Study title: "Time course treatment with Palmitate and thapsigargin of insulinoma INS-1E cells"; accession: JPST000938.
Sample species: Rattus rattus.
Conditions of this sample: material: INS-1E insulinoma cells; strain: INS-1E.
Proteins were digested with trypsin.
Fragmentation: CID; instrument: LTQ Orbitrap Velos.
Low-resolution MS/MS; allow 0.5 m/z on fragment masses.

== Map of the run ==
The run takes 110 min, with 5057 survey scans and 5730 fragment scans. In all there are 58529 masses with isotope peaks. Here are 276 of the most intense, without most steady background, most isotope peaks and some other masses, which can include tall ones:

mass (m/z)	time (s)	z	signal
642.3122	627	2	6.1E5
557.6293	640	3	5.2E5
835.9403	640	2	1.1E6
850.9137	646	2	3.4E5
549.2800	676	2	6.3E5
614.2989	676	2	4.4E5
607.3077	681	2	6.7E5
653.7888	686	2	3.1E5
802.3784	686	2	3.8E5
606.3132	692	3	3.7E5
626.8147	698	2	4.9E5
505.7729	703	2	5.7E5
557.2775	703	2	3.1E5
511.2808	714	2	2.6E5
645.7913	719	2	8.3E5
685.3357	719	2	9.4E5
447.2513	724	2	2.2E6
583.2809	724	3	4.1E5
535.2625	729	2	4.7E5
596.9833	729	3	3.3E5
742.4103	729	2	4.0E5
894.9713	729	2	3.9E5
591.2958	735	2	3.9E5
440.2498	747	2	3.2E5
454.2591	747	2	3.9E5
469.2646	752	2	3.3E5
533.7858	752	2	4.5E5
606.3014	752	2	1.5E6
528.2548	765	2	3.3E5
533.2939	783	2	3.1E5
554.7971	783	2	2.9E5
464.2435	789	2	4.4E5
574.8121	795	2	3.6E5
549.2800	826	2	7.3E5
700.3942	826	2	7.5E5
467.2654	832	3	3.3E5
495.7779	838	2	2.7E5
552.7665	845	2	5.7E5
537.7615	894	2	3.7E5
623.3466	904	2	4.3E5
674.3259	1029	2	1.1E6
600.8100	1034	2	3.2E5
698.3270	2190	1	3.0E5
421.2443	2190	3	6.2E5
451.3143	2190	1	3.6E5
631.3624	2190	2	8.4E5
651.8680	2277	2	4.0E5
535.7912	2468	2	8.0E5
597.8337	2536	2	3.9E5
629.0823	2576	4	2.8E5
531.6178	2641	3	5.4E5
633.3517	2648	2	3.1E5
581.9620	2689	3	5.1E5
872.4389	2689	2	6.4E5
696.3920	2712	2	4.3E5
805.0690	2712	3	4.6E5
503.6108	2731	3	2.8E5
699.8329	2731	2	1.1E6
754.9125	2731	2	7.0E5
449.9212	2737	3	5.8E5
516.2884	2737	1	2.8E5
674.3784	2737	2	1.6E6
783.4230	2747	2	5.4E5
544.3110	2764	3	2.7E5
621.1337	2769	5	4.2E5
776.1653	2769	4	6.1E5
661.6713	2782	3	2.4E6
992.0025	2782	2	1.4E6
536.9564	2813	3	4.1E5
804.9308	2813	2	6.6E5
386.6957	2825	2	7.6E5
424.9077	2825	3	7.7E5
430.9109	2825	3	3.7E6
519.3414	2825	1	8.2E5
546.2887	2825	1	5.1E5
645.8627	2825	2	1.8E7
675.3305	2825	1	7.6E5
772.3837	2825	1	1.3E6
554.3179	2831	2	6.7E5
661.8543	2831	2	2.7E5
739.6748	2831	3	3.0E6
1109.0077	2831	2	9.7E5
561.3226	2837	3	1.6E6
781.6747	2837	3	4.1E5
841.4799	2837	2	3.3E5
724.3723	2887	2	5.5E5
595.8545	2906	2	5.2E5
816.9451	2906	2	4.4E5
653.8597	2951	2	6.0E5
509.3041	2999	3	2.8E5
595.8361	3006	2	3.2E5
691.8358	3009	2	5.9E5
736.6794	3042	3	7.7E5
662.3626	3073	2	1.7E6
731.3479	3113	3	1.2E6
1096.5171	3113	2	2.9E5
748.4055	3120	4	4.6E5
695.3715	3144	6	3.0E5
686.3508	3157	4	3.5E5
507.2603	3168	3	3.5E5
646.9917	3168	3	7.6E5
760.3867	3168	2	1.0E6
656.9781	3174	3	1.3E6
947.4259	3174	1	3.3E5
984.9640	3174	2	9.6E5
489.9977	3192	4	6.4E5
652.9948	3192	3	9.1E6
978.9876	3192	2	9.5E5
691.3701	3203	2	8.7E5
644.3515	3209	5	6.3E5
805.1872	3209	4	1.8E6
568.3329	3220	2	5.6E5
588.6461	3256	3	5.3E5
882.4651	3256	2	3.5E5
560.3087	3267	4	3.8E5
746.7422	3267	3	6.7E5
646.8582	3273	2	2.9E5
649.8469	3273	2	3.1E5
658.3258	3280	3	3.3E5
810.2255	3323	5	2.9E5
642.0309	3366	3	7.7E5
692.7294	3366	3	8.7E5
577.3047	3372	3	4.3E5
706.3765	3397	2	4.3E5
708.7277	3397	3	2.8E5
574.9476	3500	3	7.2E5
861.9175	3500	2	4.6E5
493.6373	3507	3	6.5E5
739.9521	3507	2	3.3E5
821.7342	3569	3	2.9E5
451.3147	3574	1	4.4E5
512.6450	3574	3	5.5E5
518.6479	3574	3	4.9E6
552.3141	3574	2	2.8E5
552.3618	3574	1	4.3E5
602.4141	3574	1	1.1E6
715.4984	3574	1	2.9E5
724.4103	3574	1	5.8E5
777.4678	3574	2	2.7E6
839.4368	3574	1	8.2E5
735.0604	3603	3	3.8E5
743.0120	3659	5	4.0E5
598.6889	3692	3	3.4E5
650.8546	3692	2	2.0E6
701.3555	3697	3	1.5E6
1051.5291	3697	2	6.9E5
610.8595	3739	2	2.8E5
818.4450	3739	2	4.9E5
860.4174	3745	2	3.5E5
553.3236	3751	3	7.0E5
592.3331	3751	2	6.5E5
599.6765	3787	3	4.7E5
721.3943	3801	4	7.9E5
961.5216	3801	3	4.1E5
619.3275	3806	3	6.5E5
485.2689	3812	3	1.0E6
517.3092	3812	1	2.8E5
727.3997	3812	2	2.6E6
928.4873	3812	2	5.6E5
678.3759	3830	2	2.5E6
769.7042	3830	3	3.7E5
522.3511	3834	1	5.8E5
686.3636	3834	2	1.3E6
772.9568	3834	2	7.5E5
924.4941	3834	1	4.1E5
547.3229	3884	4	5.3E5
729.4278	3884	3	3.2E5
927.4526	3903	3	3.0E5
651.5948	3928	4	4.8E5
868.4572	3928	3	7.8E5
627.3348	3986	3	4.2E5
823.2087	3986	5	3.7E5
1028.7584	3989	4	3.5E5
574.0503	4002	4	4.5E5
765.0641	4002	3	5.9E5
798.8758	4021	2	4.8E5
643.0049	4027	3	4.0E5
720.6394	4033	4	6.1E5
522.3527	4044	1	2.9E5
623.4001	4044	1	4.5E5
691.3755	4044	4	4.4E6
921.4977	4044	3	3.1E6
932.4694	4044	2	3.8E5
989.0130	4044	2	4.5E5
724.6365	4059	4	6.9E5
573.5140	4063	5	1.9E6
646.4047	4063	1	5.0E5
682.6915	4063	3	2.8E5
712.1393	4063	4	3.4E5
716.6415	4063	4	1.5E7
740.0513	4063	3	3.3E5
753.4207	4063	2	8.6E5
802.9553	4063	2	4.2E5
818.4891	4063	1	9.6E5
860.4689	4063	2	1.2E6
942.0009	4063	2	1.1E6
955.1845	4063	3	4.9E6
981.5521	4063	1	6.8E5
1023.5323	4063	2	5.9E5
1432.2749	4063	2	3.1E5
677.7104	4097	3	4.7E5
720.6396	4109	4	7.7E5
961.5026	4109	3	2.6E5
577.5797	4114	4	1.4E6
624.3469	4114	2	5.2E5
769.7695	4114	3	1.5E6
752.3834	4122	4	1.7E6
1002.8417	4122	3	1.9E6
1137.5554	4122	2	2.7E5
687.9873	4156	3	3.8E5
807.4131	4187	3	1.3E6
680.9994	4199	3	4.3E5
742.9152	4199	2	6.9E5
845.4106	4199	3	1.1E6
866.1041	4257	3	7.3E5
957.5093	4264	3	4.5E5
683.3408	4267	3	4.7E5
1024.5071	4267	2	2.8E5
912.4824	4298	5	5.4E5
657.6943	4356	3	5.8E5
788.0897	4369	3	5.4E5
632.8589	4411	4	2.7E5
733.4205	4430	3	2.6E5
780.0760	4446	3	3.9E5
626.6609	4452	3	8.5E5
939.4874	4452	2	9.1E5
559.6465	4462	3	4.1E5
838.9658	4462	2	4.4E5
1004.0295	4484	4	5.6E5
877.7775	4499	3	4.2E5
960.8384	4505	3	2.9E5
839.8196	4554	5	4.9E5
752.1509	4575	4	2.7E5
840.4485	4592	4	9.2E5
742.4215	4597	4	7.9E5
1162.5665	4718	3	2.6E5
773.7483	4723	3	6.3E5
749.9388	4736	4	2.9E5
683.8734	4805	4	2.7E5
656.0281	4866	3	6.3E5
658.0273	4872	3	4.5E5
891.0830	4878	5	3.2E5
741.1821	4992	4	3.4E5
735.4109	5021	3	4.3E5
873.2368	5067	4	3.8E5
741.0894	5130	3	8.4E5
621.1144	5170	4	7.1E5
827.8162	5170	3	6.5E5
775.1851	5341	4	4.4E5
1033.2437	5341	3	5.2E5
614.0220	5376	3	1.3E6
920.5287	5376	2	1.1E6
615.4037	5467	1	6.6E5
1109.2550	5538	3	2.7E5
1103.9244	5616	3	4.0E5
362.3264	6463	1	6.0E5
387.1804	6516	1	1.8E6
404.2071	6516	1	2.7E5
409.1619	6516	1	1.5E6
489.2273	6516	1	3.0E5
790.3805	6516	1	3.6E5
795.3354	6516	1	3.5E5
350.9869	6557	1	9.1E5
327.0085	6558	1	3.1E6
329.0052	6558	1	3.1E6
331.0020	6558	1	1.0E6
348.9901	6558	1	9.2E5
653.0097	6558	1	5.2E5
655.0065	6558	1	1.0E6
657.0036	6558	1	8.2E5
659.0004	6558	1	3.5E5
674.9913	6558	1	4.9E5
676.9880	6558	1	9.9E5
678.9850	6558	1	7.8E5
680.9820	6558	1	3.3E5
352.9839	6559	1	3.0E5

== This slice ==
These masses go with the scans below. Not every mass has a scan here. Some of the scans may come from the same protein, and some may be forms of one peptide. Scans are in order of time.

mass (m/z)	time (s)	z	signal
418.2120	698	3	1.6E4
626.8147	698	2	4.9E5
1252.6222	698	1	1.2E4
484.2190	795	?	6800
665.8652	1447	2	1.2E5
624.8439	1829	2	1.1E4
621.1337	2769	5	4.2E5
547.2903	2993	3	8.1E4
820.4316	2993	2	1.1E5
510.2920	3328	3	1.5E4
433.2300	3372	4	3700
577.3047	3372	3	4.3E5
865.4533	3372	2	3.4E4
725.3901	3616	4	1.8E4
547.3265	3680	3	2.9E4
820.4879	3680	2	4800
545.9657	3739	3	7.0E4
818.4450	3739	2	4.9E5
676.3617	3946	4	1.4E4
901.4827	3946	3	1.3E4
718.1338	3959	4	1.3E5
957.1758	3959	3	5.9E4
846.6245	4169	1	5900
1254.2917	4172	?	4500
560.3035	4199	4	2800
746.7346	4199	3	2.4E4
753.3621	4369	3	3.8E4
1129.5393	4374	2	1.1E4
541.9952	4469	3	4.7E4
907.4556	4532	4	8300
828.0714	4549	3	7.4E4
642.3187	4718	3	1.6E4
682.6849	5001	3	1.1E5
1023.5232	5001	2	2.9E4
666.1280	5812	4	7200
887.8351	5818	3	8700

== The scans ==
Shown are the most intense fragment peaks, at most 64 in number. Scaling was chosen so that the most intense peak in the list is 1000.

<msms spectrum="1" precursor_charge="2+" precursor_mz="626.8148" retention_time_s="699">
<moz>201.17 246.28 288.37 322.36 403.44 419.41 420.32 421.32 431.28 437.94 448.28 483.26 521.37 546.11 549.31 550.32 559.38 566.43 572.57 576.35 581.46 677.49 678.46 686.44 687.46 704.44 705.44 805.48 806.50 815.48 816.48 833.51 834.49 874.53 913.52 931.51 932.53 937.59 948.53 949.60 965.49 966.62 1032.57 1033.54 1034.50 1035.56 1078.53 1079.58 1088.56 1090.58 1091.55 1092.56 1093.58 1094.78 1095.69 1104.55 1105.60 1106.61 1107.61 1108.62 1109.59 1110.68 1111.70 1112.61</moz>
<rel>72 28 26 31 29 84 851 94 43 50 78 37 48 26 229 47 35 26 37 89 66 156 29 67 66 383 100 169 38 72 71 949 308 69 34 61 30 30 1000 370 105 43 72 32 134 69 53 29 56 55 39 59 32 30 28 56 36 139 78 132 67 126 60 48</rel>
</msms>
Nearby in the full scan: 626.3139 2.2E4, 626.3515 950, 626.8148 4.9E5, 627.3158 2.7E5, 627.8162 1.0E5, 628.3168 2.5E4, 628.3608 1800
Shortlist:
#1 (+304.21)-DEQQC(+57.02)LR (0.95)
What each peak is:
mz,ion
288.37,y2+
420.32,b1+
421.32,b1+ isotope
431.28,y3-NH3+
448.28,y3+
521.37,a2+
549.31,b2+
550.32,b2+ isotope
559.38,y4-NH3+
576.35,y4+
677.49,b3+
678.46,b3+ isotope
686.44,y5-H2O+
704.44,y5+
705.44,y5+ isotope
805.48,b4+
806.50,b4+ isotope
815.48,y6-H2O+
833.51,y6+
834.49,y6+ isotope
948.53,b5-NH3+
949.60,b5-NH3+ isotope
965.49,b5+
966.62,b5+ isotope
1078.53,b6+
1079.58,b6+ isotope

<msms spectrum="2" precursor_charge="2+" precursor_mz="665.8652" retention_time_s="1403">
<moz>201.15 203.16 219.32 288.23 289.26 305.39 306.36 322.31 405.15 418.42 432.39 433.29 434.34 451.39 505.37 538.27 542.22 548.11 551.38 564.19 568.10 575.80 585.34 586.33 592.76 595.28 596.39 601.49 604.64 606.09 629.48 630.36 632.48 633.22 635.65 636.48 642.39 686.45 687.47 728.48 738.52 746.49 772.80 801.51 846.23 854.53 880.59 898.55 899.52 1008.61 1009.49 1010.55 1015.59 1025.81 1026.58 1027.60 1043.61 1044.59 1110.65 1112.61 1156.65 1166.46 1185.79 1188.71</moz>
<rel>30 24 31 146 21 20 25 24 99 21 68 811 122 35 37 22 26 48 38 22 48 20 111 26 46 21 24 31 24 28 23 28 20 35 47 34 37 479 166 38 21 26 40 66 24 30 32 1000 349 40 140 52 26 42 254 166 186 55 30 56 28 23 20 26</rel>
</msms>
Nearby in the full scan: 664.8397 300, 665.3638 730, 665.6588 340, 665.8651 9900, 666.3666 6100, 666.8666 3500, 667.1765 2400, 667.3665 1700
Shortlist:
#1 (+304.21)-QPDTPAELR (0.99)
What each peak is:
mz,ion
288.23,y2+
433.29,b1+
434.34,b1+ isotope
585.34,y5+
586.33,y5+ isotope
686.45,y6+
687.47,y6+ isotope
728.48,b4-H2O+
746.49,b4+
801.51,y7+
880.59,y8-H2O+
898.55,y8+
899.52,y8+ isotope
1015.59,a7+
1026.58,b7-NH3+
1027.60,b7-NH3+ isotope
1043.61,b7+
1044.59,b7+ isotope
1156.65,b8+

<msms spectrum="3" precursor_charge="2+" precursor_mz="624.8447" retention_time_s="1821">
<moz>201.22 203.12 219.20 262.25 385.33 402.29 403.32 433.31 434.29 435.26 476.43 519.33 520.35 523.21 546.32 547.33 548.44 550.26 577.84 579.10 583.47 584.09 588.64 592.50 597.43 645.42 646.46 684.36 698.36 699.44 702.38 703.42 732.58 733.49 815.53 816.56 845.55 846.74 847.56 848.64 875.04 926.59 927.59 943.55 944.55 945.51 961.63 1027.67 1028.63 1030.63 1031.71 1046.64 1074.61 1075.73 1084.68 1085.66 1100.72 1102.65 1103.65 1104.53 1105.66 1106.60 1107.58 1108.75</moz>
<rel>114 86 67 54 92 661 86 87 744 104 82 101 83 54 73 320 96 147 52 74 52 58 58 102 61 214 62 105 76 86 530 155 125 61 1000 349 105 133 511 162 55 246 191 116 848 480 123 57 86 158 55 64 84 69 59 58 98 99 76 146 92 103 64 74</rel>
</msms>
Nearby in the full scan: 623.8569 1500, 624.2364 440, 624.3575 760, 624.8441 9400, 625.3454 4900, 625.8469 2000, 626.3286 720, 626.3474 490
Shortlist:
#1 (+304.21)-ELGGADNIR (0.99)
What each peak is:
mz,ion
385.33,y3-NH3+
402.29,y3+
403.32,y3+ isotope
434.29,b1+
435.26,b1+ isotope
519.33,a2+
547.33,b2+
548.44,b2+ isotope
645.42,y6+
646.46,y6+ isotope
702.38,y7+
703.42,y7+ isotope
732.58,b5+
733.49,b5+ isotope
815.53,y8+
816.56,y8+ isotope
847.56,b6+
848.64,b6+ isotope
943.55,b7-H2O+
944.55,b7-NH3+
945.51,b7-NH3+ isotope
961.63,b7+
1046.64,a8+
1074.61,b8+
1075.73,b8+ isotope

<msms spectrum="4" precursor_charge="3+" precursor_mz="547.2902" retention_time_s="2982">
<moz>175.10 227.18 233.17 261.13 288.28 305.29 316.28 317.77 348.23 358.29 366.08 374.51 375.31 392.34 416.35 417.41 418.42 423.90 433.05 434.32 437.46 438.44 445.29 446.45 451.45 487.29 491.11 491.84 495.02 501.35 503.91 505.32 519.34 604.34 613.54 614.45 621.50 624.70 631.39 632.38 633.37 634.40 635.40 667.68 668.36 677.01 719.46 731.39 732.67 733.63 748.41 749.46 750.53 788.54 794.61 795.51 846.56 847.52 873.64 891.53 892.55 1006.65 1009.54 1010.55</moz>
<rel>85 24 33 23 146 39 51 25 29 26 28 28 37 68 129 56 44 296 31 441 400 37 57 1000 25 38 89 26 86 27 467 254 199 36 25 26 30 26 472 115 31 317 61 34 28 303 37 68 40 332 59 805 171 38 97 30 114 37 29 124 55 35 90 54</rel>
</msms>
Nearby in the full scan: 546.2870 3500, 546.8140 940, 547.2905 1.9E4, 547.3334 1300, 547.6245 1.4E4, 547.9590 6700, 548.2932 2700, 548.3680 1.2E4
Shortlist:
#1 (+304.21)-SLEDPYSQQIR (0.99)
What each peak is:
mz,ion
175.10,y1+
288.28,y2+
316.28,y5++
392.34,b1+
416.35,y3+
423.90,b5++
437.46,y7-H2O++
446.45,y7++
495.02,y8-H2O++
503.91,y8++
505.32,b2+ or b6++
631.39,y5+
632.38,y5+ isotope
634.40,b3+
635.40,b3+ isotope
677.01,b9++
733.63,b10++
749.46,b4+
750.53,b4+ isotope
794.61,y6+
795.51,y6+ isotope
846.56,b5+
847.52,b5+ isotope
891.53,y7+
892.55,y7+ isotope
1006.65,y8+
1009.54,b6+
1010.55,b6+ isotope

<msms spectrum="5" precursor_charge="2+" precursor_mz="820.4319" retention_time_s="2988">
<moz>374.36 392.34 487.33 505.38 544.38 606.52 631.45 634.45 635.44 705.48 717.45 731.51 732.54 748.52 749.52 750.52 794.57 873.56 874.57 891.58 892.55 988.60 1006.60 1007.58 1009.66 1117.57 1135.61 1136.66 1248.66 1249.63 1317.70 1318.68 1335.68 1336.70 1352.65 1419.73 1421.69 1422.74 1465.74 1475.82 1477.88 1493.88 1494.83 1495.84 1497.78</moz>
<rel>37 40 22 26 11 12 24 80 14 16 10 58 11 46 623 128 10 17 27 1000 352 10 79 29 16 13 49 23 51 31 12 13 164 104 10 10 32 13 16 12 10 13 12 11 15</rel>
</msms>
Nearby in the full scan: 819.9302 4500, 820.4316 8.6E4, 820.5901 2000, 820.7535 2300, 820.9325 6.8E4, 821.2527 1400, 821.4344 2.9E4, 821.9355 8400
The same neutral mass as scan 4, at another charge and at about the same time. The peaks in common include that scan's b1+, b3+, b4+, y5+, y7+ and y8+.
Shortlist:
#1 (+304.21)-SLEDPYSQQIR (0.99)
What each peak is:
mz,ion
392.34,b1+
487.33,b2-H2O+
505.38,b2+
544.38,y4+
631.45,y5+
634.45,b3+
635.44,b3+ isotope
731.51,b4-H2O+
732.54,b4-H2O+ isotope
749.52,b4+
750.52,b4+ isotope
873.56,y7-H2O+
874.57,y7-NH3+
891.58,y7+
892.55,y7+ isotope
988.60,y8-H2O+
1006.60,y8+
1007.58,y8+ isotope
1135.61,y9+
1136.66,y9+ isotope
1248.66,y10+
1249.63,y10+ isotope
1335.68,b9-NH3+
1336.70,b9-NH3+ isotope

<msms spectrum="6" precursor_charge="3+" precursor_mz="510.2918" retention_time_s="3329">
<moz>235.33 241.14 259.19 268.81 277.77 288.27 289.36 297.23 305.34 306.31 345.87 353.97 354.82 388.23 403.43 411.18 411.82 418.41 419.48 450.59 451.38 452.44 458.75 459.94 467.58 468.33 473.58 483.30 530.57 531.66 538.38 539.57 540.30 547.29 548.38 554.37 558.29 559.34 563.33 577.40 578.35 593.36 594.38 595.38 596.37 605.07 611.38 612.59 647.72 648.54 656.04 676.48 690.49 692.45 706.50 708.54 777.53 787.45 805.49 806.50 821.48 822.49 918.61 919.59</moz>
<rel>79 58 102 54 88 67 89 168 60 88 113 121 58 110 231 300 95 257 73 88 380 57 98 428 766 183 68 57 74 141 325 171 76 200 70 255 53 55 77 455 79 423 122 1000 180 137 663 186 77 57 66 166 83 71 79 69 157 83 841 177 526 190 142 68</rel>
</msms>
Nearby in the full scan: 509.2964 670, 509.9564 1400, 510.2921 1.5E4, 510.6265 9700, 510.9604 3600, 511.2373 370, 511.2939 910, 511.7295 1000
Shortlist:
#1 (+304.21)-RSC(+57.02)PLC(+57.02)K(+304.21) (0.35)
#2 something unlisted (0.65)
What each peak is:
mz,ion
306.31,y2++
403.43,b4++
411.18,y4++
451.38,y1+
452.44,y1+ isotope
459.94,b5++
593.36,y2-H2O+
611.38,y2+
690.49,b3-H2O+
706.50,y3-H2O+
708.54,b3+
787.45,b4-H2O+
805.49,b4+
806.50,b4+ isotope
821.48,y4+
822.49,y4+ isotope
918.61,b5+
919.59,b5+ isotope

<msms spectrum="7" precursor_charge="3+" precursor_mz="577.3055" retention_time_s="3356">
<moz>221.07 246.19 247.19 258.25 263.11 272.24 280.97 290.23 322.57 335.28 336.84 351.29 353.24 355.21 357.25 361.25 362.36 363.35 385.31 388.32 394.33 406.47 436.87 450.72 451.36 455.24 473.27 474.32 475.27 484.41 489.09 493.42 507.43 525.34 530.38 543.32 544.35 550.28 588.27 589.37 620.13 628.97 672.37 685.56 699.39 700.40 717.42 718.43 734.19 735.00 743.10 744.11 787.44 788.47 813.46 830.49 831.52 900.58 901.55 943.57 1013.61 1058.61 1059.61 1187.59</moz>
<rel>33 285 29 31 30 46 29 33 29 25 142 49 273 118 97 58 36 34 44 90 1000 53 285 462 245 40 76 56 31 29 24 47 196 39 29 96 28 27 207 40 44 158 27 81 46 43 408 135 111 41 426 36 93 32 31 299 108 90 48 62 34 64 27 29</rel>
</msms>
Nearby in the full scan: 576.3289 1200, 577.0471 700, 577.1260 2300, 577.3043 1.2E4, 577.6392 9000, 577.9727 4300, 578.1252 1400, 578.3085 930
Shortlist:
#1 (+304.21)-THEDILENLDAR (0.99)
What each peak is:
mz,ion
246.19,y2+
272.24,b2++
336.84,b3++
361.25,y3+
394.33,b4++
450.72,b5++
507.43,b6++
525.34,b2-H2O+
543.32,b2+
544.35,b2+ isotope
588.27,y5+
589.37,y5+ isotope
628.97,b8++
672.37,b3+
685.56,b9++
699.39,y6-H2O+
717.42,y6+
718.43,y6+ isotope
734.19,b10-H2O++
743.10,b10++
787.44,b4+
788.47,b4+ isotope
813.46,y7-NH3+
830.49,y7+
831.52,y7+ isotope
900.58,b5+
901.55,b5+ isotope
943.57,y8+
1013.61,b6+
1058.61,y9+
1059.61,y9+ isotope
1187.59,y10+

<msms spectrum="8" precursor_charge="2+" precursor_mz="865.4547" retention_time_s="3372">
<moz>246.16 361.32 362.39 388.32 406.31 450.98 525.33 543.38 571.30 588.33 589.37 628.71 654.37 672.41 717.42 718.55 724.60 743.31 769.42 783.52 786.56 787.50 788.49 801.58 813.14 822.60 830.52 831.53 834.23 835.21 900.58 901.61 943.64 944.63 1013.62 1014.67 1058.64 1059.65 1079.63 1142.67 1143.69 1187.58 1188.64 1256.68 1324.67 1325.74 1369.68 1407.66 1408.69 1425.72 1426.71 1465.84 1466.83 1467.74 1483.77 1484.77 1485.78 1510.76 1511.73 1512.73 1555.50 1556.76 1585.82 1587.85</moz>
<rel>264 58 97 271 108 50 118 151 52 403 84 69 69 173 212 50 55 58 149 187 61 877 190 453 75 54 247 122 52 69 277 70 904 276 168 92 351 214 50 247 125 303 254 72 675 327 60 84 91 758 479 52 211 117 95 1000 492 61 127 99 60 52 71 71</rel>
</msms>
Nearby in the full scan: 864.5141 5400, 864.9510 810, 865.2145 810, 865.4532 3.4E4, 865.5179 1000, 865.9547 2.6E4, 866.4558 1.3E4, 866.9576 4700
The same neutral mass as scan 7, in a different charge state and at about the same time. Shared peaks include scan 7's y2+, y3+, y5+, y6+, y7+, y8+, y9+ and y10+.
Shortlist:
#1 (+304.21)-THEDILENLDAR (0.99)
What each peak is:
mz,ion
246.16,y2+
361.32,y3+
406.31,b1+
525.33,b2-H2O+
543.38,b2+
571.30,y5-NH3+
588.33,y5+
589.37,y5+ isotope
654.37,b3-H2O+
672.41,b3+
717.42,y6+
718.55,y6+ isotope
769.42,b4-H2O+
787.50,b4+
788.49,b4+ isotope
830.52,y7+
831.53,y7+ isotope
900.58,b5+
901.61,b5+ isotope
943.64,y8+
944.63,y8+ isotope
1013.62,b6+
1014.67,b6+ isotope
1058.64,y9+
1059.65,y9+ isotope
1142.67,b7+
1143.69,b7+ isotope
1187.58,y10+
1188.64,y10+ isotope
1256.68,b8+
1324.67,y11+
1325.74,y11+ isotope
1369.68,b9+
1466.83,b10-H2O+
1484.77,b10+
1485.78,b10+ isotope

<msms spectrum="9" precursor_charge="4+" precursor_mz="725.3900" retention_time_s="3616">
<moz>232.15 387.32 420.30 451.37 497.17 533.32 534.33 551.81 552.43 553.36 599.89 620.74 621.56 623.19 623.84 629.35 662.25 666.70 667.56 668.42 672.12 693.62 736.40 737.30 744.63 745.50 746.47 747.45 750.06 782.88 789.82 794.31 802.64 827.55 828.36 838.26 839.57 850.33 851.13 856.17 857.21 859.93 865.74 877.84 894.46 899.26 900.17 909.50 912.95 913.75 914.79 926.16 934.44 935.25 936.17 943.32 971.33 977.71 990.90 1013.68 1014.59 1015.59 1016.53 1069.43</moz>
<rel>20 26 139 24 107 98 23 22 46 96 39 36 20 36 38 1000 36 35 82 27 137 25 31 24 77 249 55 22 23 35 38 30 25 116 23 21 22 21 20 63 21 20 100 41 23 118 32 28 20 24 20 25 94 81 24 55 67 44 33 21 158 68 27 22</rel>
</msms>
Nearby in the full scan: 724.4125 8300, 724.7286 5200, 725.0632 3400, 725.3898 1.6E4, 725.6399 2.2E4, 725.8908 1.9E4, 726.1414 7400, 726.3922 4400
Shortlist:
#1 (+304.21)-DLPDGPDAPIDRQQYLRQEVLR (0.90)
What each peak is:
mz,ion
387.32,y3+
420.30,b1+
497.17,y11+++
533.32,b2+
534.33,b2+ isotope
629.35,y15+++
745.50,b4+
746.47,b4+ isotope
827.55,y21+++
913.75,y7+
934.44,y15-H2O++ or y15-NH3++
943.32,y15++
1014.59,b7+
1015.59,b7+ isotope

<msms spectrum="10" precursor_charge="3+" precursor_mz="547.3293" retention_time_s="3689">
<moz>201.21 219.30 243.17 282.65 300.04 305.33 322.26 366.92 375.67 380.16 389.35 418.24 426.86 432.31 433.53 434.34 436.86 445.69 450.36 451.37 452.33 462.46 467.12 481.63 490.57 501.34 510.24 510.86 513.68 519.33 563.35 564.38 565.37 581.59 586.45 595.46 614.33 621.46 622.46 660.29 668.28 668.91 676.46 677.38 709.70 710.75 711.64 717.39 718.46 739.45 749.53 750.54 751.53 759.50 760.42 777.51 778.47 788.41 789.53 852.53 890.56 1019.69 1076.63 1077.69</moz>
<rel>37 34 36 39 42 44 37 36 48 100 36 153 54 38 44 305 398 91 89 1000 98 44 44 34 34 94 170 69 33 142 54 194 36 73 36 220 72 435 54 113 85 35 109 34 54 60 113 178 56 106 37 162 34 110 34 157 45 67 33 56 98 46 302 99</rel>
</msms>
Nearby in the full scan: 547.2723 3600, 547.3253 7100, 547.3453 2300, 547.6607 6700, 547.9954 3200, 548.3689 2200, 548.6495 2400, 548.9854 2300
Shortlist:
#1 (+304.21)-EELTLEGIK(+304.21) (0.99)
What each peak is:
mz,ion
380.16,b4-H2O++
389.35,b4++
432.31,y5++
434.34,b1+
436.86,b5-H2O++
445.69,b5++
451.37,y1+
452.33,y1+ isotope
501.34,b6-H2O++
510.24,b6++
563.35,b2+
564.38,y2+
565.37,y2+ isotope
621.46,y3+
622.46,y3+ isotope
676.46,b3+
677.38,b3+ isotope
750.54,y4+
751.53,y4+ isotope
759.50,b4-H2O+
760.42,b4-H2O+ isotope
777.51,b4+
778.47,b4+ isotope
890.56,b5+
1019.69,b6+
1076.63,b7+

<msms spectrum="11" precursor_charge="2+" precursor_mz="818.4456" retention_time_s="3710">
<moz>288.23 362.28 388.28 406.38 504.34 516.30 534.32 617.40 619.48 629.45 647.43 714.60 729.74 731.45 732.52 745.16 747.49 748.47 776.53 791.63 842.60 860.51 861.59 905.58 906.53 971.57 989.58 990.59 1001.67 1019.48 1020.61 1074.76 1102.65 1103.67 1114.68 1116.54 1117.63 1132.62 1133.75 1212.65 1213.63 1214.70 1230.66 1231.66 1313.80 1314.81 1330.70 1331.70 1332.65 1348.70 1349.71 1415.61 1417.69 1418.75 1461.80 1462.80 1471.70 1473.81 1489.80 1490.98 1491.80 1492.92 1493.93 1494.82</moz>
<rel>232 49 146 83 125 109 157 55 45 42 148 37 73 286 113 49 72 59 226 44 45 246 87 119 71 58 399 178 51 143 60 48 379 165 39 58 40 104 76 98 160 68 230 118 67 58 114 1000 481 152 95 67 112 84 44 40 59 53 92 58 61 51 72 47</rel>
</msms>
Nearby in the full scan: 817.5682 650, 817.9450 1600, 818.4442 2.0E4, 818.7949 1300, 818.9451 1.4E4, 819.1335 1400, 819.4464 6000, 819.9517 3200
Shortlist:
#1 (+304.21)-TQLEENISELR (0.99)
What each peak is:
mz,ion
288.23,y2+
406.38,b1+
504.34,y4+
516.30,b2-H2O+
534.32,b2+
617.40,y5+
619.48,a3+
629.45,b3-H2O+
647.43,b3+
731.45,y6+
732.52,y6+ isotope
776.53,b4+
842.60,y7-H2O+
860.51,y7+
861.59,y7+ isotope
905.58,b5+
906.53,b5+ isotope
971.57,y8-H2O+
989.58,y8+
990.59,y8+ isotope
1001.67,b6-H2O+
1019.48,b6+
1020.61,b6+ isotope
1102.65,y9+
1103.67,y9+ isotope
1114.68,b7-H2O+
1132.62,b7+
1133.75,b7+ isotope
1212.65,y10-H2O+
1213.63,y10-NH3+
1214.70,y10-NH3+ isotope
1230.66,y10+
1231.66,y10+ isotope
1330.70,b9-H2O+
1331.70,b9-NH3+
1332.65,b9-NH3+ isotope
1348.70,b9+
1349.71,b9+ isotope
1461.80,b10+
1462.80,b10+ isotope

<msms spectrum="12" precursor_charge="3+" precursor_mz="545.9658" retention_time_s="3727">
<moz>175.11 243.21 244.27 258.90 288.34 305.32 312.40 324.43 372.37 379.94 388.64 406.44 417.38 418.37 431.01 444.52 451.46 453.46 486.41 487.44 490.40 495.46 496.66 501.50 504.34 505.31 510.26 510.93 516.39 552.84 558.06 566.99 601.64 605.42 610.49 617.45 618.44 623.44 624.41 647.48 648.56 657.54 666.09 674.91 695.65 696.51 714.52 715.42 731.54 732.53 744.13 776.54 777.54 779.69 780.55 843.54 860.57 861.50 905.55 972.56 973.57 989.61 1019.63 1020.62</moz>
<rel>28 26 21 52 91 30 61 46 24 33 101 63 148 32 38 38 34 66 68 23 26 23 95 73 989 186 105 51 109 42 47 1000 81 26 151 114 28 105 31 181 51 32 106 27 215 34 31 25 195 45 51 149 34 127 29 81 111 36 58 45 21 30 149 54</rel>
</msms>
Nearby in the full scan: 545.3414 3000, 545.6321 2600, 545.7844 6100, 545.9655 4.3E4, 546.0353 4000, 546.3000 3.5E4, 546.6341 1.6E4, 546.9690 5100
The same neutral mass as scan 11, at another charge and at about the same time. Recurring here: scan 11's b5+, b6+, y2+, y4+, y5+, y6+, y7+ and y8+.
Shortlist:
#1 (+304.21)-TQLEENISELR (0.99)
What each peak is:
mz,ion
175.11,y1+
288.34,y2+
406.44,b1+
417.38,y3+
418.37,y3+ isotope
431.01,y7++
453.46,b5++
495.46,y8++
504.34,y4+
505.31,y4+ isotope
510.26,b6++
516.39,b2-H2O+
566.99,b7++
601.64,b8-H2O++
610.49,b8++
617.45,y5+
618.44,y5+ isotope
647.48,b3+
648.56,b3+ isotope
666.09,b9-H2O++
674.91,b9++
714.52,y6-NH3+
731.54,y6+
732.53,y6+ isotope
776.54,b4+
777.54,b4+ isotope
843.54,y7-NH3+
860.57,y7+
861.50,y7+ isotope
905.55,b5+
972.56,y8-NH3+
973.57,y8-NH3+ isotope
989.61,y8+
1019.63,b6+
1020.62,b6+ isotope

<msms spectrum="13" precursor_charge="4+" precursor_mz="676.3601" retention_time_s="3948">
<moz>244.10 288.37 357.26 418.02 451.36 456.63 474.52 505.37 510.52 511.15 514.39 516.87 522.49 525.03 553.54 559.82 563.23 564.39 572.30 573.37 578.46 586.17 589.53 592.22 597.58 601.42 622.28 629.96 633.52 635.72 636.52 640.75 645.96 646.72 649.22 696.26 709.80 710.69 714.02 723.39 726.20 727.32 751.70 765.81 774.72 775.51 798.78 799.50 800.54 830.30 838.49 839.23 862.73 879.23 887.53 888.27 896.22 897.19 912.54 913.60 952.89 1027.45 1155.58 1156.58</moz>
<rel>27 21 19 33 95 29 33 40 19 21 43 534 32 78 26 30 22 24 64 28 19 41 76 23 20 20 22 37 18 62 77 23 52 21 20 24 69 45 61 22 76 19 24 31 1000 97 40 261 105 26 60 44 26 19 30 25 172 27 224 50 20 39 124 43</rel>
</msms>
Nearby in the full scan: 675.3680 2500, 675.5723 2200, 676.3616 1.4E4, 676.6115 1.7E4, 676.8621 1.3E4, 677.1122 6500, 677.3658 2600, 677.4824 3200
Shortlist:
#1 (+304.21)-TDDYLDQPC(+57.02)LETINRIK(+304.21) (0.99)
What each peak is:
mz,ion
451.36,y1+
516.87,y10+++
564.39,y2+
636.52,b3+
645.96,y8++
726.20,y9++
774.72,y10++
799.50,b4+
800.54,b4+ isotope
896.22,y12++
912.54,b5+
913.60,b5+ isotope
1155.58,b7+
1156.58,b7+ isotope

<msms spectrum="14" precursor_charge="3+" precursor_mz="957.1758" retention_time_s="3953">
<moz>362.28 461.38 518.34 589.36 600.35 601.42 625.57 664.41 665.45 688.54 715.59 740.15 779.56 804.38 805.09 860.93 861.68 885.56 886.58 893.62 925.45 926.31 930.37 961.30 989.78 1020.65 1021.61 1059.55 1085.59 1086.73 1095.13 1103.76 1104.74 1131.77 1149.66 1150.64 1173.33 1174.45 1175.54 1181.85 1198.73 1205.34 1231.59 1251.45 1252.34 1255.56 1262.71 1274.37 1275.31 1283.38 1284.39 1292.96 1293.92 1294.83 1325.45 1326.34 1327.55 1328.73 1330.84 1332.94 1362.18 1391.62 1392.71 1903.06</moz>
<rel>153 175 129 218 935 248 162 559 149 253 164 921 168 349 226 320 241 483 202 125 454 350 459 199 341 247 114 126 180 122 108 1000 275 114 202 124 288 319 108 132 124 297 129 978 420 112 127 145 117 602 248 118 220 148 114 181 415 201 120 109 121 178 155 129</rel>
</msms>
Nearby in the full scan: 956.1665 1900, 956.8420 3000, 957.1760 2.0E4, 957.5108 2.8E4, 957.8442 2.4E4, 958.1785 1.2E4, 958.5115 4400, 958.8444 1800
Shortlist:
#1 (+304.21)-GVGAVK(+304.21)ENDEIEAGIDGVVSM(+15.99)R (0.99)
What each peak is:
mz,ion
362.28,b1+
461.38,b2+
518.34,b3+
589.36,b4+ or y5-H2O+
625.57,b7++
664.41,y6+
665.45,y6+ isotope
688.54,b5+
740.15,b9++
779.56,y7+
860.93,b11++
925.45,b12++
961.30,b13++
989.78,b14++
1020.65,y10+
1021.61,y10+ isotope
1103.76,b16++
1149.66,y11+
1150.64,y11+ isotope
1181.85,b18++
1205.34,y20++
1231.59,b19++
1262.71,y12+
1391.62,y13+
1392.71,y13+ isotope
1903.06,b13-H2O+

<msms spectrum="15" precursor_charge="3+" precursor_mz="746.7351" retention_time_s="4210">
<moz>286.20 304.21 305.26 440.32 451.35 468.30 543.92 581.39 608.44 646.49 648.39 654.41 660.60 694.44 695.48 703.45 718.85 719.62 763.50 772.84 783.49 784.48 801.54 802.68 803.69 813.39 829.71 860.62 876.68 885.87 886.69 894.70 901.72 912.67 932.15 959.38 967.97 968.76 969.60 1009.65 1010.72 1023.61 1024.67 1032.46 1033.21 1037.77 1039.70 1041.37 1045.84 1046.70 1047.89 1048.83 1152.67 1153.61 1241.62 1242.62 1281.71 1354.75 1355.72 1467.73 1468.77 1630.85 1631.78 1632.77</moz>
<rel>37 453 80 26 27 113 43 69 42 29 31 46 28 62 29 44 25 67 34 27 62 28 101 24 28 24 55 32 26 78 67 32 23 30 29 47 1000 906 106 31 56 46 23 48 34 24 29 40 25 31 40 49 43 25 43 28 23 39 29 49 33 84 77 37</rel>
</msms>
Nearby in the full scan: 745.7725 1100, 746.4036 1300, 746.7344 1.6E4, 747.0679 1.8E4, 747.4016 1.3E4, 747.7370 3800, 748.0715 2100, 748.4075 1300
Shortlist:
#1 (+304.21)-YLLSLEEERPALTDER (0.99)
What each peak is:
mz,ion
286.20,y2-H2O+
304.21,y2+
440.32,a1+
468.30,b1+
543.92,y9++
581.39,b2+
608.44,y10++
694.44,b3+
695.48,b3+ isotope
719.62,b9++
763.50,b4-H2O+
772.84,y13++
783.49,y7-H2O+
801.54,y7+
802.68,y7+ isotope
803.69,b11++
894.70,b5+
967.97,b14++
1023.61,b6+
1024.67,b6+ isotope
1152.67,b7+
1153.61,b7+ isotope
1281.71,b8+

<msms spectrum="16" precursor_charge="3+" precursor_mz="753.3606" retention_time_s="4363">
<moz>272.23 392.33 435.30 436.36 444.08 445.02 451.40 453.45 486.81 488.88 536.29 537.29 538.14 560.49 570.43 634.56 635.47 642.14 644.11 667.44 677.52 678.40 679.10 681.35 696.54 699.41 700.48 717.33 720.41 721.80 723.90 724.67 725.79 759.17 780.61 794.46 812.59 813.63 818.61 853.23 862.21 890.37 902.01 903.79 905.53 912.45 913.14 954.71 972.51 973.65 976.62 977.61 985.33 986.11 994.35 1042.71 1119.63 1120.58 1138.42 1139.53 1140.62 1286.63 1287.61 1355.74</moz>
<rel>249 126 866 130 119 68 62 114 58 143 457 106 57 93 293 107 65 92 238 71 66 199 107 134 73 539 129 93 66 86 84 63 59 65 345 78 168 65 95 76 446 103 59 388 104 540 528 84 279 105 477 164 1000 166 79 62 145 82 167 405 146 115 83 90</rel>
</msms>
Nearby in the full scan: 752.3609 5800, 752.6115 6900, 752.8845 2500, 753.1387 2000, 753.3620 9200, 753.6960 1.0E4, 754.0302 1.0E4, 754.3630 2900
Shortlist:
#1 (+304.21)-SPEDTAAYFC(+57.02)IYTYPR (0.99)
What each peak is:
mz,ion
272.23,y2+
392.33,b1+
435.30,y3+
436.36,y3+ isotope
453.45,b6++
486.81,y7++
488.88,b7++
536.29,y4+
537.29,y4+ isotope
560.49,y8++
570.43,b8++
642.14,y9++
644.11,b9++
677.52,y10++
681.35,y5-H2O+
699.41,y5+
700.48,y5+ isotope
723.90,b10++
780.61,b11++
794.46,y6-H2O+
812.59,y6+ or y13-NH3++
862.21,b12++
903.79,b13-H2O++
905.53,b6+
912.45,b13++
972.51,y7+
973.65,y7+ isotope
976.62,b7+
977.61,b7+ isotope
985.33,b14-H2O++
1042.71,b15++
1119.63,y8+
1120.58,y8+ isotope
1139.53,b8+
1140.62,b8+ isotope
1286.63,b9+
1287.61,b9+ isotope

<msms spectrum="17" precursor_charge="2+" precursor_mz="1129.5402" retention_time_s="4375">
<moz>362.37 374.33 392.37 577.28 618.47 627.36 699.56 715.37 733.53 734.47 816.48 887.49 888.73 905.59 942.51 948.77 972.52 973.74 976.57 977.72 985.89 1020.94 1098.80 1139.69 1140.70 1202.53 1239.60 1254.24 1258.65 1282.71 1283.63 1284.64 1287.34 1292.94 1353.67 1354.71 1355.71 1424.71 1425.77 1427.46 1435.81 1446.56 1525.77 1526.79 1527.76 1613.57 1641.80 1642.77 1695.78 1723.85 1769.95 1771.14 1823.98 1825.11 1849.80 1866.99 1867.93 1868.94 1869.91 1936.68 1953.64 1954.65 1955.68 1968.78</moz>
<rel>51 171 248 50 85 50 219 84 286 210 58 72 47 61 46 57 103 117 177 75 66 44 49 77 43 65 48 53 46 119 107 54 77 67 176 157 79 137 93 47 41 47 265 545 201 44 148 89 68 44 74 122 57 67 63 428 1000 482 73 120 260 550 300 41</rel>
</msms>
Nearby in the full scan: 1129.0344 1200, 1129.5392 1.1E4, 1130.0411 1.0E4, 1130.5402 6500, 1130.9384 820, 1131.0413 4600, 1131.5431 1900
The same neutral mass as scan 16, at another charge and at about the same time. The peaks in common include that scan's b1+, b6+, b7+, b8+, y5+ and y7+.
Shortlist:
#1 (+304.21)-SPEDTAAYFC(+57.02)IYTYPR (0.99)
What each peak is:
mz,ion
392.37,b1+
618.47,b3+
699.56,y5+
715.37,b4-H2O+
733.53,b4+
816.48,b5-H2O+
887.49,b6-H2O+
905.59,b6+
972.52,y7+
976.57,b7+
977.72,b7+ isotope
1139.69,b8+
1140.70,b8+ isotope
1258.65,a9+
1282.71,y9+
1283.63,y9+ isotope
1353.67,y10+
1354.71,y10+ isotope
1424.71,y11+
1425.77,y11+ isotope
1525.77,y12+
1769.95,y14+
1823.98,b13+
1825.11,b13+ isotope
1866.99,y15+

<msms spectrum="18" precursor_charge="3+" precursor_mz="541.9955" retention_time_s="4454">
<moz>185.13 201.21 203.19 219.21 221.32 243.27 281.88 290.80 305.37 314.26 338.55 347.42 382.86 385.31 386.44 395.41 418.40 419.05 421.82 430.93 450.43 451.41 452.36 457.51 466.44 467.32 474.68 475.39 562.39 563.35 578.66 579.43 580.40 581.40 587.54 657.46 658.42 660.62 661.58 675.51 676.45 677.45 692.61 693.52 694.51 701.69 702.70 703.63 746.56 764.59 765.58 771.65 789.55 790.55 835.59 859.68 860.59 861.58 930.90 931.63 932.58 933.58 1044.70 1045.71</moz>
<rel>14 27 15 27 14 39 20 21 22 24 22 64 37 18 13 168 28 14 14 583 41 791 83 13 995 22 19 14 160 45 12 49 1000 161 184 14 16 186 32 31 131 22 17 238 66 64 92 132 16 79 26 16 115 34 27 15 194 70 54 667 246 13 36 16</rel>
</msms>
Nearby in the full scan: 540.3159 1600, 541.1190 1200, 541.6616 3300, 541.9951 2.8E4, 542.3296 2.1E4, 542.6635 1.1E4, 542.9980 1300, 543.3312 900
Shortlist:
#1 (+304.21)-EEILAALEK(+304.21) (0.99)
What each peak is:
mz,ion
290.80,y2++
347.42,y3++
382.86,y4++
395.41,b4++
418.40,y5++
430.93,b5++
451.41,y1+
452.36,y1+ isotope
466.44,b6++
562.39,y2-H2O+
580.40,y2+
581.40,y2+ isotope
587.54,b8++
675.51,y3-H2O+
676.45,b3+
677.45,b3+ isotope
693.52,y3+
694.51,y3+ isotope
764.59,y4+
765.58,y4+ isotope
789.55,b4+
790.55,b4+ isotope
835.59,y5+
860.59,b5+
861.58,b5+ isotope
931.63,b6+
932.58,b6+ isotope
1044.70,b7+
1045.71,b7+ isotope

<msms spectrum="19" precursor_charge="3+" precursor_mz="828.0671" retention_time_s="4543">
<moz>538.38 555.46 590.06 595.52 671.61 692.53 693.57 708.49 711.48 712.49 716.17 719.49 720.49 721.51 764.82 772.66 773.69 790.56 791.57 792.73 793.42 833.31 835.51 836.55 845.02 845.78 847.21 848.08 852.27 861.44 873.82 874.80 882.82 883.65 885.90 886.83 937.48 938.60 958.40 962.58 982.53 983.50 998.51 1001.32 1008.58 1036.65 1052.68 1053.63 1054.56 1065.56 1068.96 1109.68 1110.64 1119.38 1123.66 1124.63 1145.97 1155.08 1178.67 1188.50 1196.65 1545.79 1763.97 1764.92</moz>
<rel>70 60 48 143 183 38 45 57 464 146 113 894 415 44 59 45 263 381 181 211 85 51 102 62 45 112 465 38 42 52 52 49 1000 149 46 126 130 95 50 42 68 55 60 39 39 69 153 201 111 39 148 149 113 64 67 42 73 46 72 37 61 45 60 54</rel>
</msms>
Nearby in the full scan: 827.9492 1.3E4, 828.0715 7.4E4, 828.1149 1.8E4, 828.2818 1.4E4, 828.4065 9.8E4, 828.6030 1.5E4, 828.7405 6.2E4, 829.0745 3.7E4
Shortlist:
#1 (+304.21)-ENYPPGFSYADFAPQFTAR (0.99)
What each peak is:
mz,ion
671.61,b9-H2O++
711.48,b3+
712.49,b3+ isotope
716.17,b10++
719.49,y6+
720.49,y6+ isotope
773.69,b11++
790.56,y7+
791.57,y7+ isotope
847.21,b12++
882.82,b13++
886.83,y16++
937.48,y8+
938.60,y8+ isotope
962.58,b6+
1052.68,y9+
1068.96,b16++
1109.68,b7+
1110.64,b7+ isotope
1119.38,b17++
1123.66,y10+
1124.63,y10+ isotope
1178.67,b8-H2O+
1196.65,b8+
1545.79,b11+
1763.97,b13+
1764.92,b13+ isotope

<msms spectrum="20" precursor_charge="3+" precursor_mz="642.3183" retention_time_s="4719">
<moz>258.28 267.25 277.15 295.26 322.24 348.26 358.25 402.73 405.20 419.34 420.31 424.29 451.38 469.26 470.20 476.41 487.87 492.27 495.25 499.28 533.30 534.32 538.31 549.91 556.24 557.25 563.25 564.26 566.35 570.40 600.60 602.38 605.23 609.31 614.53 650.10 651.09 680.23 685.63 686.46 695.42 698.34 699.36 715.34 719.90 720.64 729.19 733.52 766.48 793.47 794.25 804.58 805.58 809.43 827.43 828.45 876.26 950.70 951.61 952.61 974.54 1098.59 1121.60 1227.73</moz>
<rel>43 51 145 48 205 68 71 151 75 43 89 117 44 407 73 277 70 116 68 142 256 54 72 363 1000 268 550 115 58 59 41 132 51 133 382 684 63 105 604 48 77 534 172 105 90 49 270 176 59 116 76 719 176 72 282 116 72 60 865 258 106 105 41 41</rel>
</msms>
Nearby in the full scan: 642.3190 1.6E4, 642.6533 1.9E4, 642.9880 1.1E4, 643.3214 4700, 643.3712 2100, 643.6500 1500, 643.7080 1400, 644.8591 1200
Shortlist:
#1 (+304.21)-DISLAFFEAASM(+15.99)M(+15.99)R (0.99)
What each peak is:
mz,ion
322.24,y2+
405.20,y7-H2O++
420.31,b1+
469.26,y3+
470.20,y3+ isotope
476.41,b6++
487.87,y8++
533.30,b2+
534.32,b2+ isotope
538.31,y4-H2O+
549.91,b7++
556.24,y4+
557.25,y4+ isotope
602.38,b3-H2O+
609.31,y5-H2O+
614.53,b8++
650.10,b9++
685.63,b10++
698.34,y6+
699.36,y6+ isotope
719.90,b11-H2O++
729.19,b11++
733.52,b4+
793.47,b12-H2O++
804.58,b5+
805.58,b5+ isotope
809.43,y7-H2O+
827.43,y7+
828.45,y7+ isotope
951.61,b6+
952.61,b6+ isotope
974.54,y8+
1098.59,b7+
1121.60,y9+
1227.73,b8+

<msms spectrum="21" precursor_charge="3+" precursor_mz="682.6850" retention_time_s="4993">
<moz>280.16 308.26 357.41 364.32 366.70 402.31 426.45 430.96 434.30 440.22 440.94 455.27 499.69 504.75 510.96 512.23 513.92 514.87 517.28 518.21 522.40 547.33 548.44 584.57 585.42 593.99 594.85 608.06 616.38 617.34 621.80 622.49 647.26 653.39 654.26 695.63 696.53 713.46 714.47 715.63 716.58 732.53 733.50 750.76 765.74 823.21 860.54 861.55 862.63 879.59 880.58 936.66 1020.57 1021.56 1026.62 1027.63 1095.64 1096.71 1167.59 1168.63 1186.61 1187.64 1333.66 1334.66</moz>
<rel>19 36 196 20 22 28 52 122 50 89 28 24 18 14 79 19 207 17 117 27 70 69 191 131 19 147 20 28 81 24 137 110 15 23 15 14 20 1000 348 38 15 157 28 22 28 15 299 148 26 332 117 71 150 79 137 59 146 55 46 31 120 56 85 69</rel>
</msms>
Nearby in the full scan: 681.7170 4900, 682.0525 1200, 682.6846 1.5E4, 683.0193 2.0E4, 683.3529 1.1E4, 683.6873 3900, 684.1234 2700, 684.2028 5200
Shortlist:
#1 (+304.21)-EIQGFFC(+57.02)FPVDNLR (0.99)
What each peak is:
mz,ion
357.41,y6++
402.31,y3+
430.96,y7++
434.30,b1+
510.96,y8++
513.92,b6++
517.28,y4+
518.21,y4+ isotope
547.33,b2+
584.57,y9++
593.99,b7++
616.38,y5+
617.34,y5+ isotope
713.46,y6+
714.47,y6+ isotope
732.53,b4+
733.50,b4+ isotope
860.54,y7+
879.59,b5+
880.58,b5+ isotope
936.66,b13++
1020.57,y8+
1021.56,y8+ isotope
1026.62,b6+
1027.63,b6+ isotope
1167.59,y9+
1186.61,b7+
1187.64,b7+ isotope
1333.66,b8+
1334.66,b8+ isotope

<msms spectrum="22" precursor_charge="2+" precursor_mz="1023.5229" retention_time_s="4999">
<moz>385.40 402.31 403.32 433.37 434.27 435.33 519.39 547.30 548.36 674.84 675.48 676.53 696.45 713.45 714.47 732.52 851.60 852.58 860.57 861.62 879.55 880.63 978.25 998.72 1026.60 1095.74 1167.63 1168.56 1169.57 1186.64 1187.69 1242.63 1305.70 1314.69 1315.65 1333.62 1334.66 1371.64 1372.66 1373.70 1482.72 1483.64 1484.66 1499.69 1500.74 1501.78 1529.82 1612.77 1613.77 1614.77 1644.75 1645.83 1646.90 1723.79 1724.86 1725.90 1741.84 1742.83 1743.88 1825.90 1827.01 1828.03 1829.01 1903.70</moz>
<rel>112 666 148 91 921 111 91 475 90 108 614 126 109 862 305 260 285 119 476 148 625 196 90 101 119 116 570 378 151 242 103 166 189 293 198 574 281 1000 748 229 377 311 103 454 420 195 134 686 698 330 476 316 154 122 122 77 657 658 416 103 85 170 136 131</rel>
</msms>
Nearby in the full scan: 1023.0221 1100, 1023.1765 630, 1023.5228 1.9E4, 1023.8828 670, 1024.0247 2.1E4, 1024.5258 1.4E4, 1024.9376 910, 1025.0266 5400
The same neutral mass as scan 21, at another charge and at about the same time. Recurring here: scan 21's b5+, b6+, b7+, b8+, y3+, y6+, y7+ and y9+.
Shortlist:
#1 (+304.21)-EIQGFFC(+57.02)FPVDNLR (0.99)
What each peak is:
mz,ion
402.31,y3+
403.32,y3+ isotope
434.27,b1+
435.33,b1+ isotope
519.39,a2+
547.30,b2+
548.36,b2+ isotope
675.48,b3+
676.53,b3+ isotope
696.45,y6-NH3+
713.45,y6+
714.47,y6+ isotope
732.52,b4+
851.60,a5+
860.57,y7+
879.55,b5+
880.63,b5+ isotope
998.72,a6+
1026.60,b6+
1167.63,y9+
1168.56,y9+ isotope
1186.64,b7+
1187.69,b7+ isotope
1305.70,a8+
1314.69,y10+
1333.62,b8+
1334.66,b8+ isotope
1371.64,y11+
1372.66,y11+ isotope
1499.69,y12+
1500.74,y12+ isotope
1529.82,b10+
1612.77,y13+
1613.77,y13+ isotope
1644.75,b11+
1645.83,b11+ isotope
1741.84,b12-NH3+
1742.83,b12-NH3+ isotope

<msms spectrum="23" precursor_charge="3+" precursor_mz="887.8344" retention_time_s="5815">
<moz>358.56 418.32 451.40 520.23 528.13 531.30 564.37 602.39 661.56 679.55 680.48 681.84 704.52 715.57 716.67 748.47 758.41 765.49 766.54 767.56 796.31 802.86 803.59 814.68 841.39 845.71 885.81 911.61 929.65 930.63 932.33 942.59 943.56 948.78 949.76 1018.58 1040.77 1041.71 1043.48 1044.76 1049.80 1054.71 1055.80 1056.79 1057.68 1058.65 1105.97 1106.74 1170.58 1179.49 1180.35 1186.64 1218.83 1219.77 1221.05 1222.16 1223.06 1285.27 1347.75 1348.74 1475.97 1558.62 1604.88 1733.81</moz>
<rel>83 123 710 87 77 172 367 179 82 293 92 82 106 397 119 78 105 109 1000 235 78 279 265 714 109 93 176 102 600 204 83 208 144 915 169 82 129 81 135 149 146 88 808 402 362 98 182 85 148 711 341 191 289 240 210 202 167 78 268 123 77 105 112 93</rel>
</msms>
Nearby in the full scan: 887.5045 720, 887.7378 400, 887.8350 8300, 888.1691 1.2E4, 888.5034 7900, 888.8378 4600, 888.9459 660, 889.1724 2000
Shortlist:
#1 (+304.21)-LLAIVAGLYEQEQYSDLK(+304.21) (0.99)
What each peak is:
mz,ion
358.56,b4++
418.32,b1+
451.40,y1+
564.37,y2+
602.39,b3+
661.56,y3-H2O+
679.55,y3+
680.48,y3+ isotope
715.57,b4+
716.67,b4+ isotope
748.47,y4-H2O+
766.54,y4+
767.56,y4+ isotope
814.68,b5+
885.81,b6+
911.61,y5-H2O+
929.65,y5+
930.63,y5+ isotope
942.59,b7+
943.56,b7+ isotope
948.78,b14++
1049.80,b16++
1055.80,b8+
1056.79,b8+ isotope
1057.68,y6+
1058.65,y6+ isotope
1186.64,y7+
1218.83,b9+
1219.77,b9+ isotope
1347.75,b10+
1348.74,b10+ isotope
1475.97,b11+
1604.88,b12+

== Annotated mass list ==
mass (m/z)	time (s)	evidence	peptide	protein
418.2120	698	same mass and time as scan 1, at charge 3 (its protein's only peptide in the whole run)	(+304.21)-DEQQC(+57.02)LR	Tm7sf2 (rests on one peptide)
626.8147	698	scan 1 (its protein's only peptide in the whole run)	(+304.21)-DEQQC(+57.02)LR	Tm7sf2 (rests on one peptide)
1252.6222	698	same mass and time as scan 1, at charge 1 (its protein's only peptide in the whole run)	(+304.21)-DEQQC(+57.02)LR	Tm7sf2 (rests on one peptide)
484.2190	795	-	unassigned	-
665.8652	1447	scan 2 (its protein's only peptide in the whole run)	(+304.21)-QPDTPAELR	Gstz1 (rests on one peptide)
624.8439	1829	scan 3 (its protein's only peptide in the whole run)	(+304.21)-ELGGADNIR	Arl15 (rests on one peptide)
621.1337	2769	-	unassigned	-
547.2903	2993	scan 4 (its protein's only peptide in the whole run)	(+304.21)-SLEDPYSQQIR	Ints7 (rests on one peptide)
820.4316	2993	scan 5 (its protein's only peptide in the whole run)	(+304.21)-SLEDPYSQQIR	Ints7 (rests on one peptide)
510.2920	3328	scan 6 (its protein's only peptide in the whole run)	(+304.21)-RSC(+57.02)PLC(+57.02)K(+304.21) (only a guess)	Znrf4, if the peptide is right (rests on one peptide)
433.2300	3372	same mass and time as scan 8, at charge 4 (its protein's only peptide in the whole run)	(+304.21)-THEDILENLDAR	Mpst (rests on one peptide)
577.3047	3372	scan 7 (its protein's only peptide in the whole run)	(+304.21)-THEDILENLDAR	Mpst (rests on one peptide)
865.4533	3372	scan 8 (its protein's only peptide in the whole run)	(+304.21)-THEDILENLDAR	Mpst (rests on one peptide)
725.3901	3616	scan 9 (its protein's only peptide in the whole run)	(+304.21)-DLPDGPDAPIDRQQYLRQEVLR	Snap29 (rests on one peptide)
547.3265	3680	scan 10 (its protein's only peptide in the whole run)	(+304.21)-EELTLEGIK(+304.21)	Eif4a2 (rests on one peptide)
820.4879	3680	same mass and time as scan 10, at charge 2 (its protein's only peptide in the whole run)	(+304.21)-EELTLEGIK(+304.21)	Eif4a2 (rests on one peptide)
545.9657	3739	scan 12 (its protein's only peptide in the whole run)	(+304.21)-TQLEENISELR	Apoo (rests on one peptide)
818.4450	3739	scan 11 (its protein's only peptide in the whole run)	(+304.21)-TQLEENISELR	Apoo (rests on one peptide)
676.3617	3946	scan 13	(+304.21)-TDDYLDQPC(+57.02)LETINRIK(+304.21)	Gdi1
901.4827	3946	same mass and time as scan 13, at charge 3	(+304.21)-TDDYLDQPC(+57.02)LETINRIK(+304.21)	Gdi1
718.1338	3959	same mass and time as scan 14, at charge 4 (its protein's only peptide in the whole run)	(+304.21)-GVGAVK(+304.21)ENDEIEAGIDGVVSM(+15.99)R	Fahd1 (rests on one peptide)
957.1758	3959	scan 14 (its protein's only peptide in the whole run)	(+304.21)-GVGAVK(+304.21)ENDEIEAGIDGVVSM(+15.99)R	Fahd1 (rests on one peptide)
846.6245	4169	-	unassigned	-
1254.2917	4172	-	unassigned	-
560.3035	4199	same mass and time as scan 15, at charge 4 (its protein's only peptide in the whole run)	(+304.21)-YLLSLEEERPALTDER	Patl1 (rests on one peptide)
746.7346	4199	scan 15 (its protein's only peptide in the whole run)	(+304.21)-YLLSLEEERPALTDER	Patl1 (rests on one peptide)
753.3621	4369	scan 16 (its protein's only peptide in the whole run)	(+304.21)-SPEDTAAYFC(+57.02)IYTYPR	Sphk2 (rests on one peptide)
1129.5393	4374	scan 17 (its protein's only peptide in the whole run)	(+304.21)-SPEDTAAYFC(+57.02)IYTYPR	Sphk2 (rests on one peptide)
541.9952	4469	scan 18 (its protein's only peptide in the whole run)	(+304.21)-EEILAALEK(+304.21)	Psap (rests on one peptide)
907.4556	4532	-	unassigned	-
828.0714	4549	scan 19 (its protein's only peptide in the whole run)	(+304.21)-ENYPPGFSYADFAPQFTAR	Fuca1 (rests on one peptide)
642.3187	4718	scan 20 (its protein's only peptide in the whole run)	(+304.21)-DISLAFFEAASM(+15.99)M(+15.99)R	Jak1 (rests on one peptide)
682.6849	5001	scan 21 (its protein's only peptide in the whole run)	(+304.21)-EIQGFFC(+57.02)FPVDNLR	Prpsap1 (rests on one peptide)
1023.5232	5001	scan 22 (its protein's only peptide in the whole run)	(+304.21)-EIQGFFC(+57.02)FPVDNLR	Prpsap1 (rests on one peptide)
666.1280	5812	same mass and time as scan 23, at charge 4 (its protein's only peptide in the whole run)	(+304.21)-LLAIVAGLYEQEQYSDLK(+304.21)	Ankfy1 (rests on one peptide)
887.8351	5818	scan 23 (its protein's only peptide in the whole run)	(+304.21)-LLAIVAGLYEQEQYSDLK(+304.21)	Ankfy1 (rests on one peptide)